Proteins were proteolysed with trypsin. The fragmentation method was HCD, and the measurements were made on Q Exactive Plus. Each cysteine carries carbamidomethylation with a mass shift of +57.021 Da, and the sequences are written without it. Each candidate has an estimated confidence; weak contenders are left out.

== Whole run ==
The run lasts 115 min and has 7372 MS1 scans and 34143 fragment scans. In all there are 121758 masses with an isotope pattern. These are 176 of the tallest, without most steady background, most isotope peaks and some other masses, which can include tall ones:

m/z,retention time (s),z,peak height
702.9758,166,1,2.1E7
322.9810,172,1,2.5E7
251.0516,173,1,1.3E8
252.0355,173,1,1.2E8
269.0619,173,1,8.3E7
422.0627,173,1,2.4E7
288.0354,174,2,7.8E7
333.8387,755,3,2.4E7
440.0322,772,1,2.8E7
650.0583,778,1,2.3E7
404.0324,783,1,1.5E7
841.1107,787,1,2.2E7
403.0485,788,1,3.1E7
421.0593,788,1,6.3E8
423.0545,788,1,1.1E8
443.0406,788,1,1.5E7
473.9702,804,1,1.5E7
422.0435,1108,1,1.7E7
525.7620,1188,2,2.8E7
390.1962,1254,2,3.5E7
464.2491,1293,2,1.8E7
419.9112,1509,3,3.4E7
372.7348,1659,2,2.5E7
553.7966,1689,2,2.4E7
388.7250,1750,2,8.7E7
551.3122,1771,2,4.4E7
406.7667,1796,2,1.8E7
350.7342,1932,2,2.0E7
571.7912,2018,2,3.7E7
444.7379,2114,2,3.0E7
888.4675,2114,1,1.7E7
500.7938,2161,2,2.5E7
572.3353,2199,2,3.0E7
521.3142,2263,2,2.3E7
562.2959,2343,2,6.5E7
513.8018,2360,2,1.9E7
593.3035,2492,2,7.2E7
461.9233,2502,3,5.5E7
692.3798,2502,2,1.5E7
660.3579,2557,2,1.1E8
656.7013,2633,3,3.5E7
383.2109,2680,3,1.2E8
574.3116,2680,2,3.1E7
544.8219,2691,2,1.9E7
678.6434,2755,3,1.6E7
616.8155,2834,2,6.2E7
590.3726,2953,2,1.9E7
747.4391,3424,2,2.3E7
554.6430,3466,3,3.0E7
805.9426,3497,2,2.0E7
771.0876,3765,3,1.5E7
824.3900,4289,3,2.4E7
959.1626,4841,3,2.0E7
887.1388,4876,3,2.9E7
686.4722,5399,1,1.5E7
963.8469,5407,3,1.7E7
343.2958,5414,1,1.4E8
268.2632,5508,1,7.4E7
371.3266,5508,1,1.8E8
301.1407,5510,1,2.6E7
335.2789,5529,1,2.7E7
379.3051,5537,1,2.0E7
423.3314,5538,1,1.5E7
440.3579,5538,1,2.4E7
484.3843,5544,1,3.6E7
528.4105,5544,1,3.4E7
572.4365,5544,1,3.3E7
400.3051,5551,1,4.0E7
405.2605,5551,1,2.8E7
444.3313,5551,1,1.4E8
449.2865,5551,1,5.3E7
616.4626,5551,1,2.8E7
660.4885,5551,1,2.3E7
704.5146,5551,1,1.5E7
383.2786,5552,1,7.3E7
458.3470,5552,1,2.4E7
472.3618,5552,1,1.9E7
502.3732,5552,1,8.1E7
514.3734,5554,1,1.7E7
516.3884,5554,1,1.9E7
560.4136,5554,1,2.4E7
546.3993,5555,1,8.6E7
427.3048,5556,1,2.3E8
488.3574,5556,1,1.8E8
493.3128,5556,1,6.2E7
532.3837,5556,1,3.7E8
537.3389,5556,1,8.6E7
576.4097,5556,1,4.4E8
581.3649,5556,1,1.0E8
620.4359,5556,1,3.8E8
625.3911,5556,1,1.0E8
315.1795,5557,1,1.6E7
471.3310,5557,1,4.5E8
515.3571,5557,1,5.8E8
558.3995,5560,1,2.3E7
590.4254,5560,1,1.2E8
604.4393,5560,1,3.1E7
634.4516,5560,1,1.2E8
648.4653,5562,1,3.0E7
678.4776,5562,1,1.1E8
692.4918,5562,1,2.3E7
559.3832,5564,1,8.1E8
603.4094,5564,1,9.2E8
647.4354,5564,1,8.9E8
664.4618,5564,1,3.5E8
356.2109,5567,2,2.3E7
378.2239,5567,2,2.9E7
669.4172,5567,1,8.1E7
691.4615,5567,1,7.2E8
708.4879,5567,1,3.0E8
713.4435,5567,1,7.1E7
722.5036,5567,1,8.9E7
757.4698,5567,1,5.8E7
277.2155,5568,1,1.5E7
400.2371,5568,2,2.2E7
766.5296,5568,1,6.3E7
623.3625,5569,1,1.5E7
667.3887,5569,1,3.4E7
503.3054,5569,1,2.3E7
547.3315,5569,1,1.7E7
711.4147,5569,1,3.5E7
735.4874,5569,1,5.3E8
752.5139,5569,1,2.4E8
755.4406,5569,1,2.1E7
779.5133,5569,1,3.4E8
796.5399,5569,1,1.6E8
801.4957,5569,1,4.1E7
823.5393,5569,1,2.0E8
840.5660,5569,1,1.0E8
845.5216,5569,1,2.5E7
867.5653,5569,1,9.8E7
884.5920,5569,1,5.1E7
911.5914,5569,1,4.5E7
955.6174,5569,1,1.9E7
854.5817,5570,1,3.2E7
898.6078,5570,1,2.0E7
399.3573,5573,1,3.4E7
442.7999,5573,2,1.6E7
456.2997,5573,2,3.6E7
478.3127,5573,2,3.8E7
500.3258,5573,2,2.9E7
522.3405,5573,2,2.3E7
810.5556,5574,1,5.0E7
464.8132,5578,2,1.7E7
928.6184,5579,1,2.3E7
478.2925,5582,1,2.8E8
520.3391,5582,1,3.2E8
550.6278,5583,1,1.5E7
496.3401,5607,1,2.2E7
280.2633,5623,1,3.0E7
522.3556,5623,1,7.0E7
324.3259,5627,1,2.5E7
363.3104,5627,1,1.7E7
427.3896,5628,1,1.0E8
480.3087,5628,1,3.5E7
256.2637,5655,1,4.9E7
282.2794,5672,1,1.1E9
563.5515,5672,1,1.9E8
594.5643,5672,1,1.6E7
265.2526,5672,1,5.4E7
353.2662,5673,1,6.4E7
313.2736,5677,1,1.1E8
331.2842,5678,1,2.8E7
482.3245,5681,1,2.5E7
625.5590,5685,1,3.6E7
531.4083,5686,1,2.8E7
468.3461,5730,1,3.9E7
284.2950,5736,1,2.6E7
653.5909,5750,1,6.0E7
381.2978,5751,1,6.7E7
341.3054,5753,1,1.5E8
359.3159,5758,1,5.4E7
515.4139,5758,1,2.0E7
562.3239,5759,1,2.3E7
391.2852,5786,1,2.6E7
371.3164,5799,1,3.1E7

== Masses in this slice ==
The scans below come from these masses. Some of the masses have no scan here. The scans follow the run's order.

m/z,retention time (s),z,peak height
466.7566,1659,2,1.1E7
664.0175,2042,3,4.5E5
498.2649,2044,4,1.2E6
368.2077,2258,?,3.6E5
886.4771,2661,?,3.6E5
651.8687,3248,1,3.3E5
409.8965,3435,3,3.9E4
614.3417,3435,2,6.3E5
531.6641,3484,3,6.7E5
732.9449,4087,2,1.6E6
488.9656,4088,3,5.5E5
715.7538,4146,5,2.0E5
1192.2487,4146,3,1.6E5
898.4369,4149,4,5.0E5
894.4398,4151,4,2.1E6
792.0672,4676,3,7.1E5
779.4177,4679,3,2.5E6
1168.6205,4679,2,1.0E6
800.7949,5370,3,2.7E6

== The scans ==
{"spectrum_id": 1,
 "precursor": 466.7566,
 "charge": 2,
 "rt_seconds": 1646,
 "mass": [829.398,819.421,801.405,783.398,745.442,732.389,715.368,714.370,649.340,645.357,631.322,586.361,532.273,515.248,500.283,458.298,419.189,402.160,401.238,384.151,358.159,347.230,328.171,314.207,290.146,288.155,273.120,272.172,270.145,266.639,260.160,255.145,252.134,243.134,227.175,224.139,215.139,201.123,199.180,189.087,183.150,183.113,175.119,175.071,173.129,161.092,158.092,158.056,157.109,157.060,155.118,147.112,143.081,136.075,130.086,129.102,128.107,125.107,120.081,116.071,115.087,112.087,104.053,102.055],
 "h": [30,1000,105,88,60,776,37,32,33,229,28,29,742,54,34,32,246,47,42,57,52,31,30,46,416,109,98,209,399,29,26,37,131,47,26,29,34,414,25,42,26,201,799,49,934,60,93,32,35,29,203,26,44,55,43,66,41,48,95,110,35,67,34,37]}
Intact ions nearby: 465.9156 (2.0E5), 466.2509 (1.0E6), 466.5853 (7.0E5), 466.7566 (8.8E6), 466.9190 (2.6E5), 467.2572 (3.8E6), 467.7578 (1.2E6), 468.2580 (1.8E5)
Marked peaks: 102.055 is Imm-E, 112.087 is Imm-R-NH3, 157.109 is y1-H2O, 158.092 is y1-NH3, 173.129 is a2, 175.119 is y1, 183.113 is b2-H2O, 199.180 is int. LL-CO, 201.123 is b2, 227.175 is int. LL, 260.160 is a3, 266.639 is y4++, 270.145 is b3-H2O, 288.155 is b3, 314.207 is int. LSL, 358.159 is int. LDE, 401.238 is b4, 402.160 is y3-NH3, 419.189 is y3, 515.248 is y4-NH3, 532.273 is y4, 645.357 is y5, 715.368 is y6-NH3, 732.389 is y6
Ranking:
1. SLSLLDER - toss-up, 40%
2. SISLLDER - toss-up, 40%
3. SLSLLEDR - long shot, 5%

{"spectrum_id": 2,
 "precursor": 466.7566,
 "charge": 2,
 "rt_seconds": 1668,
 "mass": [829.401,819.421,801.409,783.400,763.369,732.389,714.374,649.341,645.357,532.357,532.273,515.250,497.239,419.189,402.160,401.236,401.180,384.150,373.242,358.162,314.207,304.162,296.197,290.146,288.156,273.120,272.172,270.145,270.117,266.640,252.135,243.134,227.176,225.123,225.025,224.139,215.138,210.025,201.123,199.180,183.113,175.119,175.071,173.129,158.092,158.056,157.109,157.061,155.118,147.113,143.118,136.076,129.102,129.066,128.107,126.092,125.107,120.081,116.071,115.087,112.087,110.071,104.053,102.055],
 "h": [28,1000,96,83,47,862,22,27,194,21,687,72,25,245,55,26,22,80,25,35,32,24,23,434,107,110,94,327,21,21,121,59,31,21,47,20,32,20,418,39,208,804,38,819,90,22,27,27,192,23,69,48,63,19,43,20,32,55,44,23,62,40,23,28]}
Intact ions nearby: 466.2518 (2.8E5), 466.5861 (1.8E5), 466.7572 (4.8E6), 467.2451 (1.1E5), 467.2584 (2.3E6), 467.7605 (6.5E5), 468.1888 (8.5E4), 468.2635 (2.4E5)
Marked peaks: 102.055 is Imm-E, 112.087 is Imm-R-NH3, 157.109 is y1-H2O, 158.092 is y1-NH3, 173.129 is a2, 175.119 is y1, 183.113 is b2-H2O, 199.180 is int. LL-CO, 201.123 is b2, 227.176 is int. LL, 266.640 is y4++, 270.145 is b3-H2O, 288.156 is b3, 296.197 is int. LSL-H2O, 304.162 is y2, 314.207 is int. LSL, 358.162 is int. LDE, 373.242 is a4, 401.180 is y3-H2O, 401.236 is b4, 402.160 is y3-NH3, 419.189 is y3, 515.250 is y4-NH3, 532.273 is y4, 645.357 is y5, 714.374 is y6-H2O, 732.389 is y6
Ranking:
1. SLSLLDER - toss-up, 45%
2. SISLLDER - toss-up, 45%
I/L variants: identical fragment masses.

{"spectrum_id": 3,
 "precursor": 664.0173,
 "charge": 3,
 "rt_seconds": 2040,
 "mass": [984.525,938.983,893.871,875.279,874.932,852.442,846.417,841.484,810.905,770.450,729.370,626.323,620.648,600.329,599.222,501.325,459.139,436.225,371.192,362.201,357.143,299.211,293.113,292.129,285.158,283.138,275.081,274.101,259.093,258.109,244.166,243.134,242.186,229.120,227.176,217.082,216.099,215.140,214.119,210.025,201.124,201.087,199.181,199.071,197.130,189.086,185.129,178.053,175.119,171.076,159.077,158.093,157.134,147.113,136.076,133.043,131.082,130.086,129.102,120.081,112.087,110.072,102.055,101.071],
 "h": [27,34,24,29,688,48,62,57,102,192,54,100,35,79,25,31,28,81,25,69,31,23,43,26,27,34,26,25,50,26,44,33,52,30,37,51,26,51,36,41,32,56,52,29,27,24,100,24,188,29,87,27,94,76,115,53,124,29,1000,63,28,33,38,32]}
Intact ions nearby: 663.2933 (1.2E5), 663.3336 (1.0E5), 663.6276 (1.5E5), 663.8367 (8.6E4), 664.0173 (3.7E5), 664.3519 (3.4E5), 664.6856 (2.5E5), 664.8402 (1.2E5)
Marked peaks: 101.071 is Imm-Q, 102.055 is Imm-E, 112.087 is Imm-R-NH3, 136.076 is Imm-Y, 158.093 is y1-NH3, 175.119 is y1, 242.186 is b2, 292.129 is int. GAY, 299.211 is b3, 371.192 is int. QLE, 501.325 is y4, 600.329 is y10++, 626.323 is y16+++, 729.370 is y12++, 810.905 is y13++, 846.417 is y14++, 874.932 is y15++, 938.983 is y16++
Ranking:
1. LKGAYEEGQE[Methyl]QLEAVRR - toss-up, 40%
2. LKGAYEEGQEQLE[Methyl]AVRR - toss-up, 40%
Too few site-determining ions to place the modification firmly.

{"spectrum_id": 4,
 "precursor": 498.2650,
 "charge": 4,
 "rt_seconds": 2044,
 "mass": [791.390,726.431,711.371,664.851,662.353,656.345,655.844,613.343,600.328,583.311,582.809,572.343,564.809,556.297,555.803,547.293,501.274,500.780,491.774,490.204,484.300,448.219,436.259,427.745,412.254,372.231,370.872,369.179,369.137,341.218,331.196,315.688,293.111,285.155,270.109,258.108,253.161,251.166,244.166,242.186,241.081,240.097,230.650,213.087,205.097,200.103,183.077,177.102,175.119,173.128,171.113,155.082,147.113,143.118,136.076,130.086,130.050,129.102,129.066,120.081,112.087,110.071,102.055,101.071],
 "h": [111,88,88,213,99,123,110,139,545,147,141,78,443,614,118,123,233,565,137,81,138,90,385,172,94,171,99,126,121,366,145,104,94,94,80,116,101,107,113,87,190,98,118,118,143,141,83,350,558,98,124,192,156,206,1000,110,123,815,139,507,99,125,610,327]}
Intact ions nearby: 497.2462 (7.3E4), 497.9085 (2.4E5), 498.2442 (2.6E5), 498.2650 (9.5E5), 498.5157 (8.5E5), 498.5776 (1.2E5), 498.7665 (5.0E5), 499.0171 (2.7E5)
Marked peaks: -
Ranking: no reliable match

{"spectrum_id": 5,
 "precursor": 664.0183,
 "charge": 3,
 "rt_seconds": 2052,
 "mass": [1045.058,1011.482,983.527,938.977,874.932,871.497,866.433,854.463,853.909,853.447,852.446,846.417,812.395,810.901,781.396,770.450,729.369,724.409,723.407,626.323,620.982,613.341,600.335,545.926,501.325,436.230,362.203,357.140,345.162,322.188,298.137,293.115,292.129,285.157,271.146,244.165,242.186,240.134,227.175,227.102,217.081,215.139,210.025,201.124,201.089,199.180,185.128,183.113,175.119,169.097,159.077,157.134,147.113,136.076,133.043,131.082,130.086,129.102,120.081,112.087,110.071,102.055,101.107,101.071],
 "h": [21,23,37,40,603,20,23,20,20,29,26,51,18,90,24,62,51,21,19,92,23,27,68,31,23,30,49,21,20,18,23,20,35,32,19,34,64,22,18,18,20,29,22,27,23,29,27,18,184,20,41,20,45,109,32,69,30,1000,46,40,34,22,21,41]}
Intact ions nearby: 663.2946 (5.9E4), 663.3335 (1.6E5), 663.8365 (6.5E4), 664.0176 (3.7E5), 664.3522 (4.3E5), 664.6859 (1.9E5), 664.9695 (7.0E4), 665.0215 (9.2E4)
Marked peaks: 101.071 is Imm-Q, 101.107 is Imm-K, 102.055 is Imm-E, 112.087 is Imm-R-NH3, 136.076 is Imm-Y, 175.119 is y1, 242.186 is b2, 292.129 is int. GAY, 501.325 is y4, 600.335 is y10++, 613.341 is y5-NH3, 626.323 is y16+++, 729.369 is y12++, 810.901 is y13++, 846.417 is y14++, 874.932 is y15++, 938.977 is y16++
Ranking:
1. LKGAYEEGQE[Methyl]QLEAVRR - long shot, 35%
2. LKGAYEE[Methyl]GQEQLEAVRR - long shot, 20%
3. LKGAYE[Methyl]EGQEQLEAVRR - long shot, 20%
Too few site-determining ions to place the modification firmly.

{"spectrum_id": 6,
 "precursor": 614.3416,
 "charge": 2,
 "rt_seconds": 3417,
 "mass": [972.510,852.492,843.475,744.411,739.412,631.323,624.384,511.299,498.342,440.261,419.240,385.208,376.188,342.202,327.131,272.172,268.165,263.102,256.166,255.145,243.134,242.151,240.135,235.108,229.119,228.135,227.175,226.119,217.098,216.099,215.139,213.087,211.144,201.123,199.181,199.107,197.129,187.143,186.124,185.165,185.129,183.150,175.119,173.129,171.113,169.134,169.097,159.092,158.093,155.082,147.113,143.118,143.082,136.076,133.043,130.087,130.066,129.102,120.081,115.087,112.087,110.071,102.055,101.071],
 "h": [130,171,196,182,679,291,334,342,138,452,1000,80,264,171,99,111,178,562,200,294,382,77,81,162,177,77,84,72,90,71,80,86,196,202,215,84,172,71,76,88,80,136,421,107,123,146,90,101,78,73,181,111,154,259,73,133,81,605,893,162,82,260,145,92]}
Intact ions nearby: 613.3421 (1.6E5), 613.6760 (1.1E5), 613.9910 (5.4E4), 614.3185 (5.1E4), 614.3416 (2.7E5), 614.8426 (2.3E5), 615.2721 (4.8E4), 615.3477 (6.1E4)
Marked peaks: 112.087 is Imm-R-NH3, 120.081 is Imm-F, 158.093 is y1-NH3, 175.119 is y1, 235.108 is a2, 240.135 is int. APA, 255.145 is y2-NH3, 263.102 is b2, 272.172 is y2, 342.202 is int. DLI, 376.188 is b3, 440.261 is y4, 511.299 is y5, 624.384 is y6, 739.412 is y7, 852.492 is y8
Ranking:
1. FDLIDIAPAPR - near certain, 99%

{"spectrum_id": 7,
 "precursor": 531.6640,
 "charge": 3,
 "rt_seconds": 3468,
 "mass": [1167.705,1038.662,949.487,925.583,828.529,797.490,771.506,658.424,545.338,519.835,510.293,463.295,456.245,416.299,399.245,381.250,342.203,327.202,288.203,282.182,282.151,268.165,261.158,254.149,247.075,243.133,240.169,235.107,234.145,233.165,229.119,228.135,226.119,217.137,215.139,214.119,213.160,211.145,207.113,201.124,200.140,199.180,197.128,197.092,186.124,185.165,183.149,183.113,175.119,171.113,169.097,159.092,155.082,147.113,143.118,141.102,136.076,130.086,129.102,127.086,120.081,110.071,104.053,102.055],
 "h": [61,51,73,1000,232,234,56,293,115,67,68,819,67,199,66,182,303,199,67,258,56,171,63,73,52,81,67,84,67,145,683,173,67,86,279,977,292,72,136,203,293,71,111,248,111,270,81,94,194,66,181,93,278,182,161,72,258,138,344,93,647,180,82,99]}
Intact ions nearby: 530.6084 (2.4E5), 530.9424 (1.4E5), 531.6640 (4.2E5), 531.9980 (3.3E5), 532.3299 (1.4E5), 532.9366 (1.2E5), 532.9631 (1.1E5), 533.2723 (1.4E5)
Marked peaks: 102.055 is Imm-E, 127.086 is int. PG-CO, 129.102 is y1-H2O, 130.086 is y1-NH3, 143.118 is int. GI-CO, 147.113 is y1, 155.082 is int. PG, 171.113 is int. GI, 183.149 is int. IP-CO, 185.165 is int. IV-CO, 186.124 is a2, 197.092 is b2-NH3, 200.140 is y3-NH3++, 201.124 is int. VE-CO, 211.145 is int. IP, 213.160 is int. IV, 214.119 is b2, 215.139 is int. EI-CO, 228.135 is int. NI, 229.119 is int. VE, 243.133 is int. EI, 268.165 is int. IPG, 327.202 is b3, 342.203 is int. IVE, 381.250 is int. IPGI, 416.299 is y3, 456.245 is int. NIVE, 463.295 is y8++, 510.293 is int. PGILE, 519.835 is y9++, 545.338 is y4, 658.424 is y5, 771.506 is y6, 828.529 is y7, 925.583 is y8, 1038.662 is y9, 1167.705 is y10
Ranking:
1. VNIVEIPGILEVR[Methyl]K - likely, 80%
2. VNIVEIPGILE[Methyl]VRK - long shot, 5%
Too few site-determining ions to place the modification firmly.

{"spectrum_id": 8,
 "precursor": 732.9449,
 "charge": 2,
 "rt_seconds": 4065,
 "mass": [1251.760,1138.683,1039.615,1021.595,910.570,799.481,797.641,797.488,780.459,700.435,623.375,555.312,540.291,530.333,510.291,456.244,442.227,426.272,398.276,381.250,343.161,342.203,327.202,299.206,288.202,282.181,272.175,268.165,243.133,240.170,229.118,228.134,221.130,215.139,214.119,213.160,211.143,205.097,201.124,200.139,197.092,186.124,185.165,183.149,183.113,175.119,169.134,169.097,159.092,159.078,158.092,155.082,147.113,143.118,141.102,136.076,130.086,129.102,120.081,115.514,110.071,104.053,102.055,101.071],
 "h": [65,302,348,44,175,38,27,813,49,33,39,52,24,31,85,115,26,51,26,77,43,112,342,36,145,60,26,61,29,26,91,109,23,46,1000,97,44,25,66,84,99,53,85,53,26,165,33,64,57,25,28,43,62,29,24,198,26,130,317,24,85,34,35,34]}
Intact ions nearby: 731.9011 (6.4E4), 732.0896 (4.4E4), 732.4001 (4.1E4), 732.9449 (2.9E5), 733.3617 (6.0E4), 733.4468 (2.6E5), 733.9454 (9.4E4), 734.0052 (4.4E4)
Marked peaks: 102.055 is Imm-E, 155.082 is int. PG, 158.092 is y1-NH3, 175.119 is y1, 183.149 is int. IP-CO, 185.165 is int. IV-CO, 186.124 is a2, 197.092 is b2-NH3, 200.139 is int. NI-CO, 201.124 is int. VE-CO, 211.143 is int. IP, 213.160 is int. IV, 214.119 is b2, 215.139 is int. EI-CO, 228.134 is int. NI, 229.118 is int. VE, 243.133 is int. EI, 268.165 is int. IPG, 299.206 is a3, 327.202 is b3, 342.203 is int. IVE, 381.250 is int. IPGI, 398.276 is a4, 426.272 is b4, 456.244 is int. NIVE, 530.333 is y4, 555.312 is b5, 623.375 is int. PGILE[Methyl]V, 700.435 is y6, 780.459 is y7-NH3, 797.488 is y7, 910.570 is y8, 1021.595 is y9-H2O, 1039.615 is y9, 1138.683 is y10, 1251.760 is y11
Ranking:
1. VNIVEIPGILE[Methyl]VR - toss-up, 55%

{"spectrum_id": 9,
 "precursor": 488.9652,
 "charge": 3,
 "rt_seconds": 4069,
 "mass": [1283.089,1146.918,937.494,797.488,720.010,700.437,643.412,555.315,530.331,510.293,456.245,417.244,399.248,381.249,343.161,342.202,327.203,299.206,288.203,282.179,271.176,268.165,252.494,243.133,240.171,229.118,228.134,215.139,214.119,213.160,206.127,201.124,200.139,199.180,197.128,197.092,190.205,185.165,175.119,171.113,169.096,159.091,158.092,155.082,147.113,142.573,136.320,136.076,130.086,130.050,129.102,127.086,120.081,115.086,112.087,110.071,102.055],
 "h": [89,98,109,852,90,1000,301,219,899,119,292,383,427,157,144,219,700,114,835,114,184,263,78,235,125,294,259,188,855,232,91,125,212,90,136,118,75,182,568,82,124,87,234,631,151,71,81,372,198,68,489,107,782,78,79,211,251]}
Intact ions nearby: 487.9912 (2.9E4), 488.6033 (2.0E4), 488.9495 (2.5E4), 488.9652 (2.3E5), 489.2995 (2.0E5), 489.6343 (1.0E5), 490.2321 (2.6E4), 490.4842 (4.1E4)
Marked peaks: 102.055 is Imm-E, 112.087 is Imm-R-NH3, 127.086 is int. PG-CO, 155.082 is int. PG, 158.092 is y1-NH3, 171.113 is int. GI, 175.119 is y1, 185.165 is int. IV-CO, 197.092 is b2-NH3, 200.139 is int. NI-CO, 201.124 is int. VE-CO, 213.160 is int. IV, 214.119 is b2, 215.139 is int. EI-CO, 228.134 is int. NI, 229.118 is int. VE, 243.133 is int. EI, 268.165 is int. IPG, 299.206 is a3, 327.203 is b3, 342.202 is int. IVE, 381.249 is int. IPGI, 399.248 is y7++, 417.244 is y3, 456.245 is int. NIVE, 530.331 is y4, 555.315 is b5, 643.412 is y5, 700.437 is y6, 797.488 is y7
Ranking:
1. VNIVEIPGILE[Methyl]VR - toss-up, 60%

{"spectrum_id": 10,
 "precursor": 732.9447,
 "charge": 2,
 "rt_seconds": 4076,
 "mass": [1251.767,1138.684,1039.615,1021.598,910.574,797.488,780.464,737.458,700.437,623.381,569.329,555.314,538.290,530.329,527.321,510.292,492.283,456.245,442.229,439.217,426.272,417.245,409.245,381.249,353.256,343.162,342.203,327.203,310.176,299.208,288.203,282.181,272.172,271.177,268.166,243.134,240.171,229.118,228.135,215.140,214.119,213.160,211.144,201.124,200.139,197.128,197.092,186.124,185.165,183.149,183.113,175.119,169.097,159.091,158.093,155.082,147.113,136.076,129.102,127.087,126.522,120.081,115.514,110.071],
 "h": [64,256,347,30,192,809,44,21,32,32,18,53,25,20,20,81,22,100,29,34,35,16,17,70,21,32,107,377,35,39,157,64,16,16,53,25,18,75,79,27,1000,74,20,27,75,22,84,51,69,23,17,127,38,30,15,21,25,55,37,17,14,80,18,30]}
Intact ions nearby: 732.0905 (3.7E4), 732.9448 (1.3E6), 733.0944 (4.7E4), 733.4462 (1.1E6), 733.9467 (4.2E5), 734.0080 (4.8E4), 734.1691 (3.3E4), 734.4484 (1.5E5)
Marked peaks: 127.087 is int. PG-CO, 155.082 is int. PG, 158.093 is y1-NH3, 175.119 is y1, 183.149 is int. IP-CO, 185.165 is int. IV-CO, 186.124 is a2, 197.092 is b2-NH3, 200.139 is int. NI-CO, 201.124 is int. VE-CO, 211.144 is int. IP, 213.160 is int. IV, 214.119 is b2, 215.140 is int. EI-CO, 228.135 is int. NI, 229.118 is int. VE, 243.134 is int. EI, 268.166 is int. IPG, 299.208 is a3, 310.176 is b3-NH3, 327.203 is b3, 342.203 is int. IVE, 381.249 is int. IPGI, 409.245 is b4-NH3, 417.245 is y3, 426.272 is b4, 456.245 is int. NIVE, 527.321 is a5, 530.329 is y4, 538.290 is b5-NH3, 555.314 is b5, 623.381 is int. PGILE[Methyl]V, 700.437 is y6, 780.464 is y7-NH3, 797.488 is y7, 910.574 is y8, 1021.598 is y9-H2O, 1039.615 is y9, 1138.684 is y10, 1251.767 is y11
Ranking:
1. VNIVEIPGILE[Methyl]VR - toss-up, 60%

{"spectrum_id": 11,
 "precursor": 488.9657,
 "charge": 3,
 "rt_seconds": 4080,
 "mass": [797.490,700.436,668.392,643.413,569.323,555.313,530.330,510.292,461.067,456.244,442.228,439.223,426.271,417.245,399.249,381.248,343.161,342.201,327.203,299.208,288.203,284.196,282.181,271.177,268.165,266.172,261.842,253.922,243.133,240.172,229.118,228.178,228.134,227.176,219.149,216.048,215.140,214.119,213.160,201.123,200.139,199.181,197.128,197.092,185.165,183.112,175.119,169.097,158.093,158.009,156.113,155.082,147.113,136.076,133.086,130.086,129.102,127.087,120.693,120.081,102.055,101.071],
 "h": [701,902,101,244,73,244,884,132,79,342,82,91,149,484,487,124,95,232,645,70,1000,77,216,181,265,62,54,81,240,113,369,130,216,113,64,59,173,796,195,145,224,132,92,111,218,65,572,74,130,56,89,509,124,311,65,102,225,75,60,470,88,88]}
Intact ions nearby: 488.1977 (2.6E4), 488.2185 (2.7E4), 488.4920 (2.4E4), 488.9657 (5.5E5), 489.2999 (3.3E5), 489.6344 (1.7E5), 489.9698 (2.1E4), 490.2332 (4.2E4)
Marked peaks: 102.055 is Imm-E, 127.087 is int. PG-CO, 155.082 is int. PG, 158.093 is y1-NH3, 175.119 is y1, 185.165 is int. IV-CO, 197.092 is b2-NH3, 199.181 is int. IL-CO, 200.139 is int. NI-CO, 201.123 is int. VE-CO, 213.160 is int. IV, 214.119 is b2, 215.140 is int. EI-CO, 227.176 is int. IL, 228.134 is int. NI, 229.118 is int. VE, 243.133 is int. EI, 268.165 is int. IPG, 284.196 is int. GIL, 299.208 is a3, 327.203 is b3, 342.201 is int. IVE, 381.248 is int. IPGI, 399.249 is y7++, 417.245 is y3, 426.271 is b4, 456.244 is int. NIVE, 530.330 is y4, 555.313 is b5, 643.413 is y5, 668.392 is b6, 700.436 is y6, 797.490 is y7
Ranking:
1. VNIVEIPGILE[Methyl]VR - likely, 65%
2. VNIVEIPGILEVR[Methyl] - long shot, 5%
Too few site-determining ions to place the modification firmly.

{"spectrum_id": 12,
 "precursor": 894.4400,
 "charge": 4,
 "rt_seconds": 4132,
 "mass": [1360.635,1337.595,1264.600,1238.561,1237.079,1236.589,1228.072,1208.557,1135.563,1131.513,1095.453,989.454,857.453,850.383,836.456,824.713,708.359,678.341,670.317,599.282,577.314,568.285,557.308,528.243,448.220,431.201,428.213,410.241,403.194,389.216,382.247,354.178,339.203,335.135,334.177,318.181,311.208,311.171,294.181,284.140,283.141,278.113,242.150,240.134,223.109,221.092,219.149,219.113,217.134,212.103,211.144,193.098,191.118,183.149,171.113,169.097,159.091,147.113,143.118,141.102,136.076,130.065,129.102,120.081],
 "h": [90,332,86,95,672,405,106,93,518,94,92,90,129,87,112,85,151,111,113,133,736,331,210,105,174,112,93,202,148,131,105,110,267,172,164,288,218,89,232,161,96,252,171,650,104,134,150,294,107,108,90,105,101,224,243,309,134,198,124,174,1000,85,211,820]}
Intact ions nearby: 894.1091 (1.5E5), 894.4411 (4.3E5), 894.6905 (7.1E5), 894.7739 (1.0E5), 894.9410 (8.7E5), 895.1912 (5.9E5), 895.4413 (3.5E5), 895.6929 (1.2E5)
Marked peaks: -
Ranking: none found

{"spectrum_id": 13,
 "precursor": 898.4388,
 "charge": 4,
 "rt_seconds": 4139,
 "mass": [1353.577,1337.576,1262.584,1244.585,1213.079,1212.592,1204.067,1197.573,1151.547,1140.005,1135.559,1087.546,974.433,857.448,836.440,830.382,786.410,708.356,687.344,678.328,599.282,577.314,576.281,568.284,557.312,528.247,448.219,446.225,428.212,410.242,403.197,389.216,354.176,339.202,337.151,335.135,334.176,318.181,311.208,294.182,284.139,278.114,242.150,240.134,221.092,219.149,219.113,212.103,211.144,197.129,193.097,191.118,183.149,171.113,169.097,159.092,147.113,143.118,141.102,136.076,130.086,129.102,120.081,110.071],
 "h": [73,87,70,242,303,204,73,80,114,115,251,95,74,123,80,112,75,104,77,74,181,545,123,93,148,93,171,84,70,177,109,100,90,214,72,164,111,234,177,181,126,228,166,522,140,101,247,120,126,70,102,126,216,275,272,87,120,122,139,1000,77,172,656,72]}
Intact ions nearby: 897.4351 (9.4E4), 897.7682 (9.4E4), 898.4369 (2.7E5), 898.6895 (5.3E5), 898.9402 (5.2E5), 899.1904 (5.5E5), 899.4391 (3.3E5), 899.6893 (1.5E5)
Marked peaks: -
Ranking: unassigned

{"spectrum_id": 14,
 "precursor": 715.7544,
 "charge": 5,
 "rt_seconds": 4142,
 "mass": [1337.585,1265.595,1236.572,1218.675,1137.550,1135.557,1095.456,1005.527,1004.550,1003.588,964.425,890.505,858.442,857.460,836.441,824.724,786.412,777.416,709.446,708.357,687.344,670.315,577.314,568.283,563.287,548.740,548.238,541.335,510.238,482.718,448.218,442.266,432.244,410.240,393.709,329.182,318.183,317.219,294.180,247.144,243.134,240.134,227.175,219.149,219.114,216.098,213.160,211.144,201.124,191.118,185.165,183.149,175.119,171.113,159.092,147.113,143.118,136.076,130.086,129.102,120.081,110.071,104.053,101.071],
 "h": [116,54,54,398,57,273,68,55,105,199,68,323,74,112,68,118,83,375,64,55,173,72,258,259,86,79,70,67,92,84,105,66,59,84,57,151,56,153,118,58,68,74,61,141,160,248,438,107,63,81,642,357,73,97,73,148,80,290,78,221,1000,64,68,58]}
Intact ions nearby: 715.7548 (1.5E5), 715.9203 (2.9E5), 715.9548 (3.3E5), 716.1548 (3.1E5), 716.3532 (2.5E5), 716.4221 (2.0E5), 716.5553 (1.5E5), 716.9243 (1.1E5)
Marked peaks: -
Ranking: none found

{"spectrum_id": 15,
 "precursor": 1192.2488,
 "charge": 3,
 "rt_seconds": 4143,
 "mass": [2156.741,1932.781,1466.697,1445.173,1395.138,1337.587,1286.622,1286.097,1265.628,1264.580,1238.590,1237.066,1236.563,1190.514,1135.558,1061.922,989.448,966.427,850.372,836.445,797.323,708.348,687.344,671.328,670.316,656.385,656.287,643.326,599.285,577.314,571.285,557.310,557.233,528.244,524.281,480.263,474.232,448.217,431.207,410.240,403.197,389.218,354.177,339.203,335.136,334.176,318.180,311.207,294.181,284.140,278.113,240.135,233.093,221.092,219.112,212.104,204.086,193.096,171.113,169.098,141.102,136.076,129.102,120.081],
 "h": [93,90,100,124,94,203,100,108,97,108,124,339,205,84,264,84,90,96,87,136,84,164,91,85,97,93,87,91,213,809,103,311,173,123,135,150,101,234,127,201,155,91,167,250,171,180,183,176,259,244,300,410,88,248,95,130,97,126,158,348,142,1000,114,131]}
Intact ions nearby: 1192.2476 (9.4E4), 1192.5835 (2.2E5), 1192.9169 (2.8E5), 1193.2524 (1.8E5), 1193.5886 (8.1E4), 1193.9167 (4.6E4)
Marked peaks: -
Ranking: no reliable match

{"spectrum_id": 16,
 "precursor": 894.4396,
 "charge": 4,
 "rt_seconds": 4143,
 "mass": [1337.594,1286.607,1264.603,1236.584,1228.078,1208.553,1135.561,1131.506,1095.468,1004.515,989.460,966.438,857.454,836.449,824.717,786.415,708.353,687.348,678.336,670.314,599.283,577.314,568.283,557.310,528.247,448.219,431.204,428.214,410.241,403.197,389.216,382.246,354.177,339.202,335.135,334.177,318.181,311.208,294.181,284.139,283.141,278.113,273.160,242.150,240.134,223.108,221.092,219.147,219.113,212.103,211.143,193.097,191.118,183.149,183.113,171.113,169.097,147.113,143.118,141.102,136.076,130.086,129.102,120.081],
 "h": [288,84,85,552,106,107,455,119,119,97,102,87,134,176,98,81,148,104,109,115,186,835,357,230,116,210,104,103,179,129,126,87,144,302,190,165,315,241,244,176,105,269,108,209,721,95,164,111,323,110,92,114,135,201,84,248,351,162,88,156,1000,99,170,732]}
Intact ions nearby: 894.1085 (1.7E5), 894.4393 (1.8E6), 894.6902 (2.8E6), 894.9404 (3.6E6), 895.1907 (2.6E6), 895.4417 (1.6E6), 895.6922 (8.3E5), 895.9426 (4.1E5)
Marked peaks: -
Ranking: no confident match

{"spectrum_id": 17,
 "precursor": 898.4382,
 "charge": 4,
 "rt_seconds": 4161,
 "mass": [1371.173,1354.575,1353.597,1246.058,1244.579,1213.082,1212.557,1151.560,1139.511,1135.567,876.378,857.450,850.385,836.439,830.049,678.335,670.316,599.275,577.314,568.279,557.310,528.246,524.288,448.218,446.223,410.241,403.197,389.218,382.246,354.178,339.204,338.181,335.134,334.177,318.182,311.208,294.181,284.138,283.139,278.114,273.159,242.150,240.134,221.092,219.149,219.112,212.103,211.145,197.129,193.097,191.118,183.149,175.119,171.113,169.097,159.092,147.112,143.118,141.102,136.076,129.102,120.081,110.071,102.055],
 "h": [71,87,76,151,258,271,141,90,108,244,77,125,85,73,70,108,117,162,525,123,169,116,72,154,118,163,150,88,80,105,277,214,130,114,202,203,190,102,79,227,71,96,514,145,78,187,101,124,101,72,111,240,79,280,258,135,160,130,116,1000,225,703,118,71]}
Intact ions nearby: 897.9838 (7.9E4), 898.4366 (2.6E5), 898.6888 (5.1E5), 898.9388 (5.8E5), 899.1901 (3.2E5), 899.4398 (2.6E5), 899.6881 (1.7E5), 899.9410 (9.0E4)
Marked peaks: -
Ranking: not identified

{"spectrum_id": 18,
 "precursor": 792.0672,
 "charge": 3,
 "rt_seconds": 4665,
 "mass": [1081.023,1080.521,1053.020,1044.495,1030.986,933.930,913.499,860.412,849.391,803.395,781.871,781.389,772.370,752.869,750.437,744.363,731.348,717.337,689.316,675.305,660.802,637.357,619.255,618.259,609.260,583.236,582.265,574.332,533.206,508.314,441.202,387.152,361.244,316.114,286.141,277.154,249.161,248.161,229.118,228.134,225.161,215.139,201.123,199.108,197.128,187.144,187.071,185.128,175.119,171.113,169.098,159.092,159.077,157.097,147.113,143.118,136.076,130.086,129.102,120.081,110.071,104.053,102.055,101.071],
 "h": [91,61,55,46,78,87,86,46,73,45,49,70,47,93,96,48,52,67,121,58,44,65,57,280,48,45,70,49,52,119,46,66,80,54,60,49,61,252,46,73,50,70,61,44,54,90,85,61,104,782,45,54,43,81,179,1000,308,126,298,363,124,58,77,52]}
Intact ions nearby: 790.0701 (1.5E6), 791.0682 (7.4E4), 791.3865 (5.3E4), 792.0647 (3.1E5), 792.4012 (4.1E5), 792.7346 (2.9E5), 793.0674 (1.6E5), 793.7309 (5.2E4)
Marked peaks: 102.055 is Imm-E, 120.081 is Imm-F, 129.102 is y1-H2O, 130.086 is y1-NH3, 136.076 is Imm-Y, 143.118 is a2, 147.113 is y1, 157.097 is int. VG, 159.077 is int. GE-CO, 171.113 is b2, 185.128 is int. AL, 187.071 is int. GE, 187.144 is int. LT-CO, 197.128 is int. LT-H2O, 199.108 is int. TP, 201.123 is int. DL-CO, 215.139 is int. LT, 229.118 is int. DL, 248.161 is y2, 249.161 is int. LY-CO, 277.154 is int. LY, 286.141 is int. VGE, 316.114 is int. GEE, 361.244 is y3, 387.152 is int. GEEA, 508.314 is y4, 637.357 is y5, 744.363 is y12-NH3++, 750.437 is y6, 752.869 is y12++, 803.395 is y13++, 913.499 is y7, 1044.495 is y18-NH3++, 1053.020 is y18++
Ranking:
1. AVVGEEALTPDDLLYLEFLTK plus a potassium ion in place of a proton (+37.956 Da), site not determined - very likely, 90%

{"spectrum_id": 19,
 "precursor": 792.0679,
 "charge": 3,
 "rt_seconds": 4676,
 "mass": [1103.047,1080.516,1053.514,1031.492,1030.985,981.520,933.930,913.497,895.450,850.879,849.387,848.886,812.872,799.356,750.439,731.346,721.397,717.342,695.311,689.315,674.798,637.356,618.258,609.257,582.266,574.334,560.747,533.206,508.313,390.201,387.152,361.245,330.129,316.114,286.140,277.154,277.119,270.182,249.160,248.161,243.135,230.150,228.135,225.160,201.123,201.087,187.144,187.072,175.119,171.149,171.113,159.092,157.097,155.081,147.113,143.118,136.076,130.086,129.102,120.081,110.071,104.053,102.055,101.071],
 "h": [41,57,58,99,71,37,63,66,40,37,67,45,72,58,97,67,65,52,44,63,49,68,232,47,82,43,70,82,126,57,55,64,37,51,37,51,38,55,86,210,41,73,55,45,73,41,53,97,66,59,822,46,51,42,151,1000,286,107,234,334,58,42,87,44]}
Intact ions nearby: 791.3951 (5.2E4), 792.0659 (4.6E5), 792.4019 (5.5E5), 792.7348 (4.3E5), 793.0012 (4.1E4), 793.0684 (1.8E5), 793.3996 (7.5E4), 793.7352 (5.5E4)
The same precursor as scan 18 and at about the same time. A modification may sit on another residue here, which would move the fragments between the two sites. Shared peaks include scan 18's b2, y1, y2, y3, y4, y5, y6 and y7.
Marked peaks: 102.055 is Imm-E, 120.081 is Imm-F, 129.102 is y1-H2O, 130.086 is y1-NH3, 136.076 is Imm-Y, 143.118 is a2, 147.113 is y1, 157.097 is int. VG, 171.113 is b2, 187.072 is int. GE, 201.087 is int. EA, 230.150 is y2-H2O, 243.135 is int. LE, 248.161 is y2, 249.160 is int. LY-CO, 270.182 is b3, 277.119 is int. EF, 277.154 is int. LY, 286.140 is int. VGE, 316.114 is int. GEE, 330.129 is int. EEA, 361.245 is y3, 387.152 is int. GEEA, 390.201 is int. LEF, 508.313 is y4, 637.356 is y5, 750.439 is y6, 895.450 is y15++, 913.497 is y7
Ranking:
1. AVVGEEALTPDDLLYLEFLTK + a calcium ion in place of two protons (+37.947 Da) (site open) - very likely, 90%

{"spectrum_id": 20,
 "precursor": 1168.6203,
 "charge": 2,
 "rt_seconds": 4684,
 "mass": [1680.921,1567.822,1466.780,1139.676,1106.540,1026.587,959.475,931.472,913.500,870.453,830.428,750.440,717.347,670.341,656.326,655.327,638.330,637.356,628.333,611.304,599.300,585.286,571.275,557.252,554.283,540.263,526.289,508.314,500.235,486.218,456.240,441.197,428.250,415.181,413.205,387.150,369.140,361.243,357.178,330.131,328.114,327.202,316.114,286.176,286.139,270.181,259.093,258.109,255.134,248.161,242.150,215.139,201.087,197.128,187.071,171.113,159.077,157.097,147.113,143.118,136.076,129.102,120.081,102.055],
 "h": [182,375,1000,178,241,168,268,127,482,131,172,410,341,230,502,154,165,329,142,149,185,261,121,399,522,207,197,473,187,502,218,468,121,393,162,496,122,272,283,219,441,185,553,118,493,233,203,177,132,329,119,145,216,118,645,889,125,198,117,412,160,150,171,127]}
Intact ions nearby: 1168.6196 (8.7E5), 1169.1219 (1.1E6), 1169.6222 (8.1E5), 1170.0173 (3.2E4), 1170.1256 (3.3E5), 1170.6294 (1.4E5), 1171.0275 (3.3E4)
Relative to scan 18, the neutral mass is about 37.95 Da lighter. Shared peaks include scan 18's b2, y1, y2, y3, y4, y5, y6 and y7.
Marked peaks: 102.055 is Imm-E, 120.081 is Imm-F, 129.102 is y1-H2O, 136.076 is Imm-Y, 143.118 is a2, 147.113 is y1, 157.097 is int. VG, 159.077 is int. GE-CO, 171.113 is b2, 187.071 is int. GE, 197.128 is int. LT-H2O, 201.087 is int. EA, 215.139 is int. LT, 248.161 is y2, 259.093 is int. EE, 270.181 is b3, 286.139 is int. VGE, 286.176 is int. ALT, 316.114 is int. GEE, 327.202 is b4, 328.114 is int. PDD, 330.131 is int. EEA, 361.243 is y3, 387.150 is int. GEEA, 415.181 is int. VGEE, 428.250 is a5, 441.197 is int. PDDL, 456.240 is b5, 508.314 is y4, 554.283 is int. PDDLL, 585.286 is b6, 628.333 is a7, 637.356 is y5, 656.326 is b7, 717.347 is int. PDDLLY, 750.440 is y6, 870.453 is b9, 913.500 is y7, 1026.587 is y8, 1139.676 is y9, 1466.780 is y12, 1567.822 is y13, 1680.921 is y14
Ranking:
1. AVVGEEALTPDDLLYLEFLTK - near certain, 99%

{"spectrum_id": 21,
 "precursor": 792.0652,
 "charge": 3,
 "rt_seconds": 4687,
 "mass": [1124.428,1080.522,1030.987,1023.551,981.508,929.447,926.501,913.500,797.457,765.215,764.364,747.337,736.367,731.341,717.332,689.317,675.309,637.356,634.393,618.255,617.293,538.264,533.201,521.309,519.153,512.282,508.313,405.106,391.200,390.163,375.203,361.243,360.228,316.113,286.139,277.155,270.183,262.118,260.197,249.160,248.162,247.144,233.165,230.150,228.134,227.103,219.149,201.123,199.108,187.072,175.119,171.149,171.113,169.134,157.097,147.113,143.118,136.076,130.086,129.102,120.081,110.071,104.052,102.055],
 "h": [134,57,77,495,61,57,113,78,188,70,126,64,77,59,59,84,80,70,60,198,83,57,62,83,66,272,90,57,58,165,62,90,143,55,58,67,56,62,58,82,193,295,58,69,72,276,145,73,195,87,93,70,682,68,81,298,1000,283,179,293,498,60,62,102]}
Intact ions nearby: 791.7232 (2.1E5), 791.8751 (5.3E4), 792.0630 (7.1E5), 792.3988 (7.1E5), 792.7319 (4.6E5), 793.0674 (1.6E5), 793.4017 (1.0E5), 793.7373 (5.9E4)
Marked peaks: 102.055 is Imm-E, 120.081 is Imm-F, 129.102 is y1-H2O, 130.086 is y1-NH3, 136.076 is Imm-Y, 143.118 is a2, 147.113 is y1, 171.113 is b2, 230.150 is y2-H2O, 248.162 is y2, 270.183 is b3, 286.139 is int. VGE, 316.113 is int. GEE, 361.243 is y3, 508.313 is y4, 637.356 is y5, 913.500 is y7
Ranking:
1. AVVGEEALTPDDLLYLEFLTK with a calcium ion in place of two protons (+37.947 Da); the site is not settled - toss-up, 40%

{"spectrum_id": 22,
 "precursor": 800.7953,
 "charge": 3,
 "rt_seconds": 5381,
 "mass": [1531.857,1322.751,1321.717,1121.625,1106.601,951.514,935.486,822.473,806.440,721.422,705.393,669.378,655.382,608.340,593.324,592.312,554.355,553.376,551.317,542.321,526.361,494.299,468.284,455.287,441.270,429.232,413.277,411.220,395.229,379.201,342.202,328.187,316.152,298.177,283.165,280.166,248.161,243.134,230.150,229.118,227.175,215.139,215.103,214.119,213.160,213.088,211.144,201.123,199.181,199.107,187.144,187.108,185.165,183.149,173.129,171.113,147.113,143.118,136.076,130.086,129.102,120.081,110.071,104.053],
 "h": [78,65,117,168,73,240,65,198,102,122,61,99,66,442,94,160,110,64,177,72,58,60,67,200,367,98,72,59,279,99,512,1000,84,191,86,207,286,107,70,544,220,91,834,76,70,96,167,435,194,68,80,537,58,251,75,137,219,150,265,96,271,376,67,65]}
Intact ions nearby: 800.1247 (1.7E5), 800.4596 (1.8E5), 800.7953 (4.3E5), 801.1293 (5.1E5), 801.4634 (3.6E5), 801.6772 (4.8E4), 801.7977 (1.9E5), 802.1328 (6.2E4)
Marked peaks: 120.081 is Imm-F, 129.102 is y1-H2O, 130.086 is y1-NH3, 143.118 is int. LG-CO, 147.113 is y1, 171.113 is int. LG, 173.129 is int. VT-CO, 183.149 is int. PL-CO, 185.165 is int. VL-CO, 187.108 is a2, 187.144 is int. TL-CO, 199.107 is int. TP, 199.181 is int. LL-CO, 201.123 is int. VT, 211.144 is int. PL, 213.160 is int. VL, 214.119 is int. GGV, 215.103 is b2, 215.139 is int. TL, 227.175 is int. LL, 229.118 is int. LD, 230.150 is y2-H2O, 243.134 is int. IE, 248.161 is y2, 280.166 is int. VTP-H2O, 298.177 is int. VTP, 316.152 is int. DVT, 328.187 is b3, 342.202 is int. LLD, 395.229 is y3, 413.277 is a4, 429.232 is int. LDVT, 441.270 is b4, 455.287 is int. LLLD, 468.284 is int. PLSLG, 494.299 is y4, 526.361 is a5, 551.317 is y5, 554.355 is b5, 608.340 is y6, 669.378 is b6, 721.422 is y7, 822.473 is y8, 951.514 is y9, 1121.625 is y11, 1531.857 is y15
Ranking:
1. DVLLLDVTPLSLGIETLGGVFTK - near certain, 99%

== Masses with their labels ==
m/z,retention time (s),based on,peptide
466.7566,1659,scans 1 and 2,SLSLLDER (I or L uncertain)
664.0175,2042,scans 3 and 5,LKGAYEEGQE[Methyl]QLEAVRR (only a guess)
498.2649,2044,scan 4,unknown
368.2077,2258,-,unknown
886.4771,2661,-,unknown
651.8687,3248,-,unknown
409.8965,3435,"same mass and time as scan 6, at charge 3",FDLIDIAPAPR
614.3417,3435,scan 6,FDLIDIAPAPR
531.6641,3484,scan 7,VNIVEIPGILEVR[Methyl]K (site uncertain)
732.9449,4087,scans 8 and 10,VNIVEIPGILE[Methyl]VR (uncertain)
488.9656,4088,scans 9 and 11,VNIVEIPGILE[Methyl]VR (uncertain)
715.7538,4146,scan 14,unknown
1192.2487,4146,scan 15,unknown
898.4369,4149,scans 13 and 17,unknown
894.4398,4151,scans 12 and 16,unknown
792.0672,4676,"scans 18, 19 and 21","AVVGEEALTPDDLLYLEFLTK, carrying a potassium ion in place of a proton (+37.956 Da) at an undetermined site"
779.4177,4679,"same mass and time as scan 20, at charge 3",AVVGEEALTPDDLLYLEFLTK
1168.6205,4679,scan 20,AVVGEEALTPDDLLYLEFLTK
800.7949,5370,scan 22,DVLLLDVTPLSLGIETLGGVFTK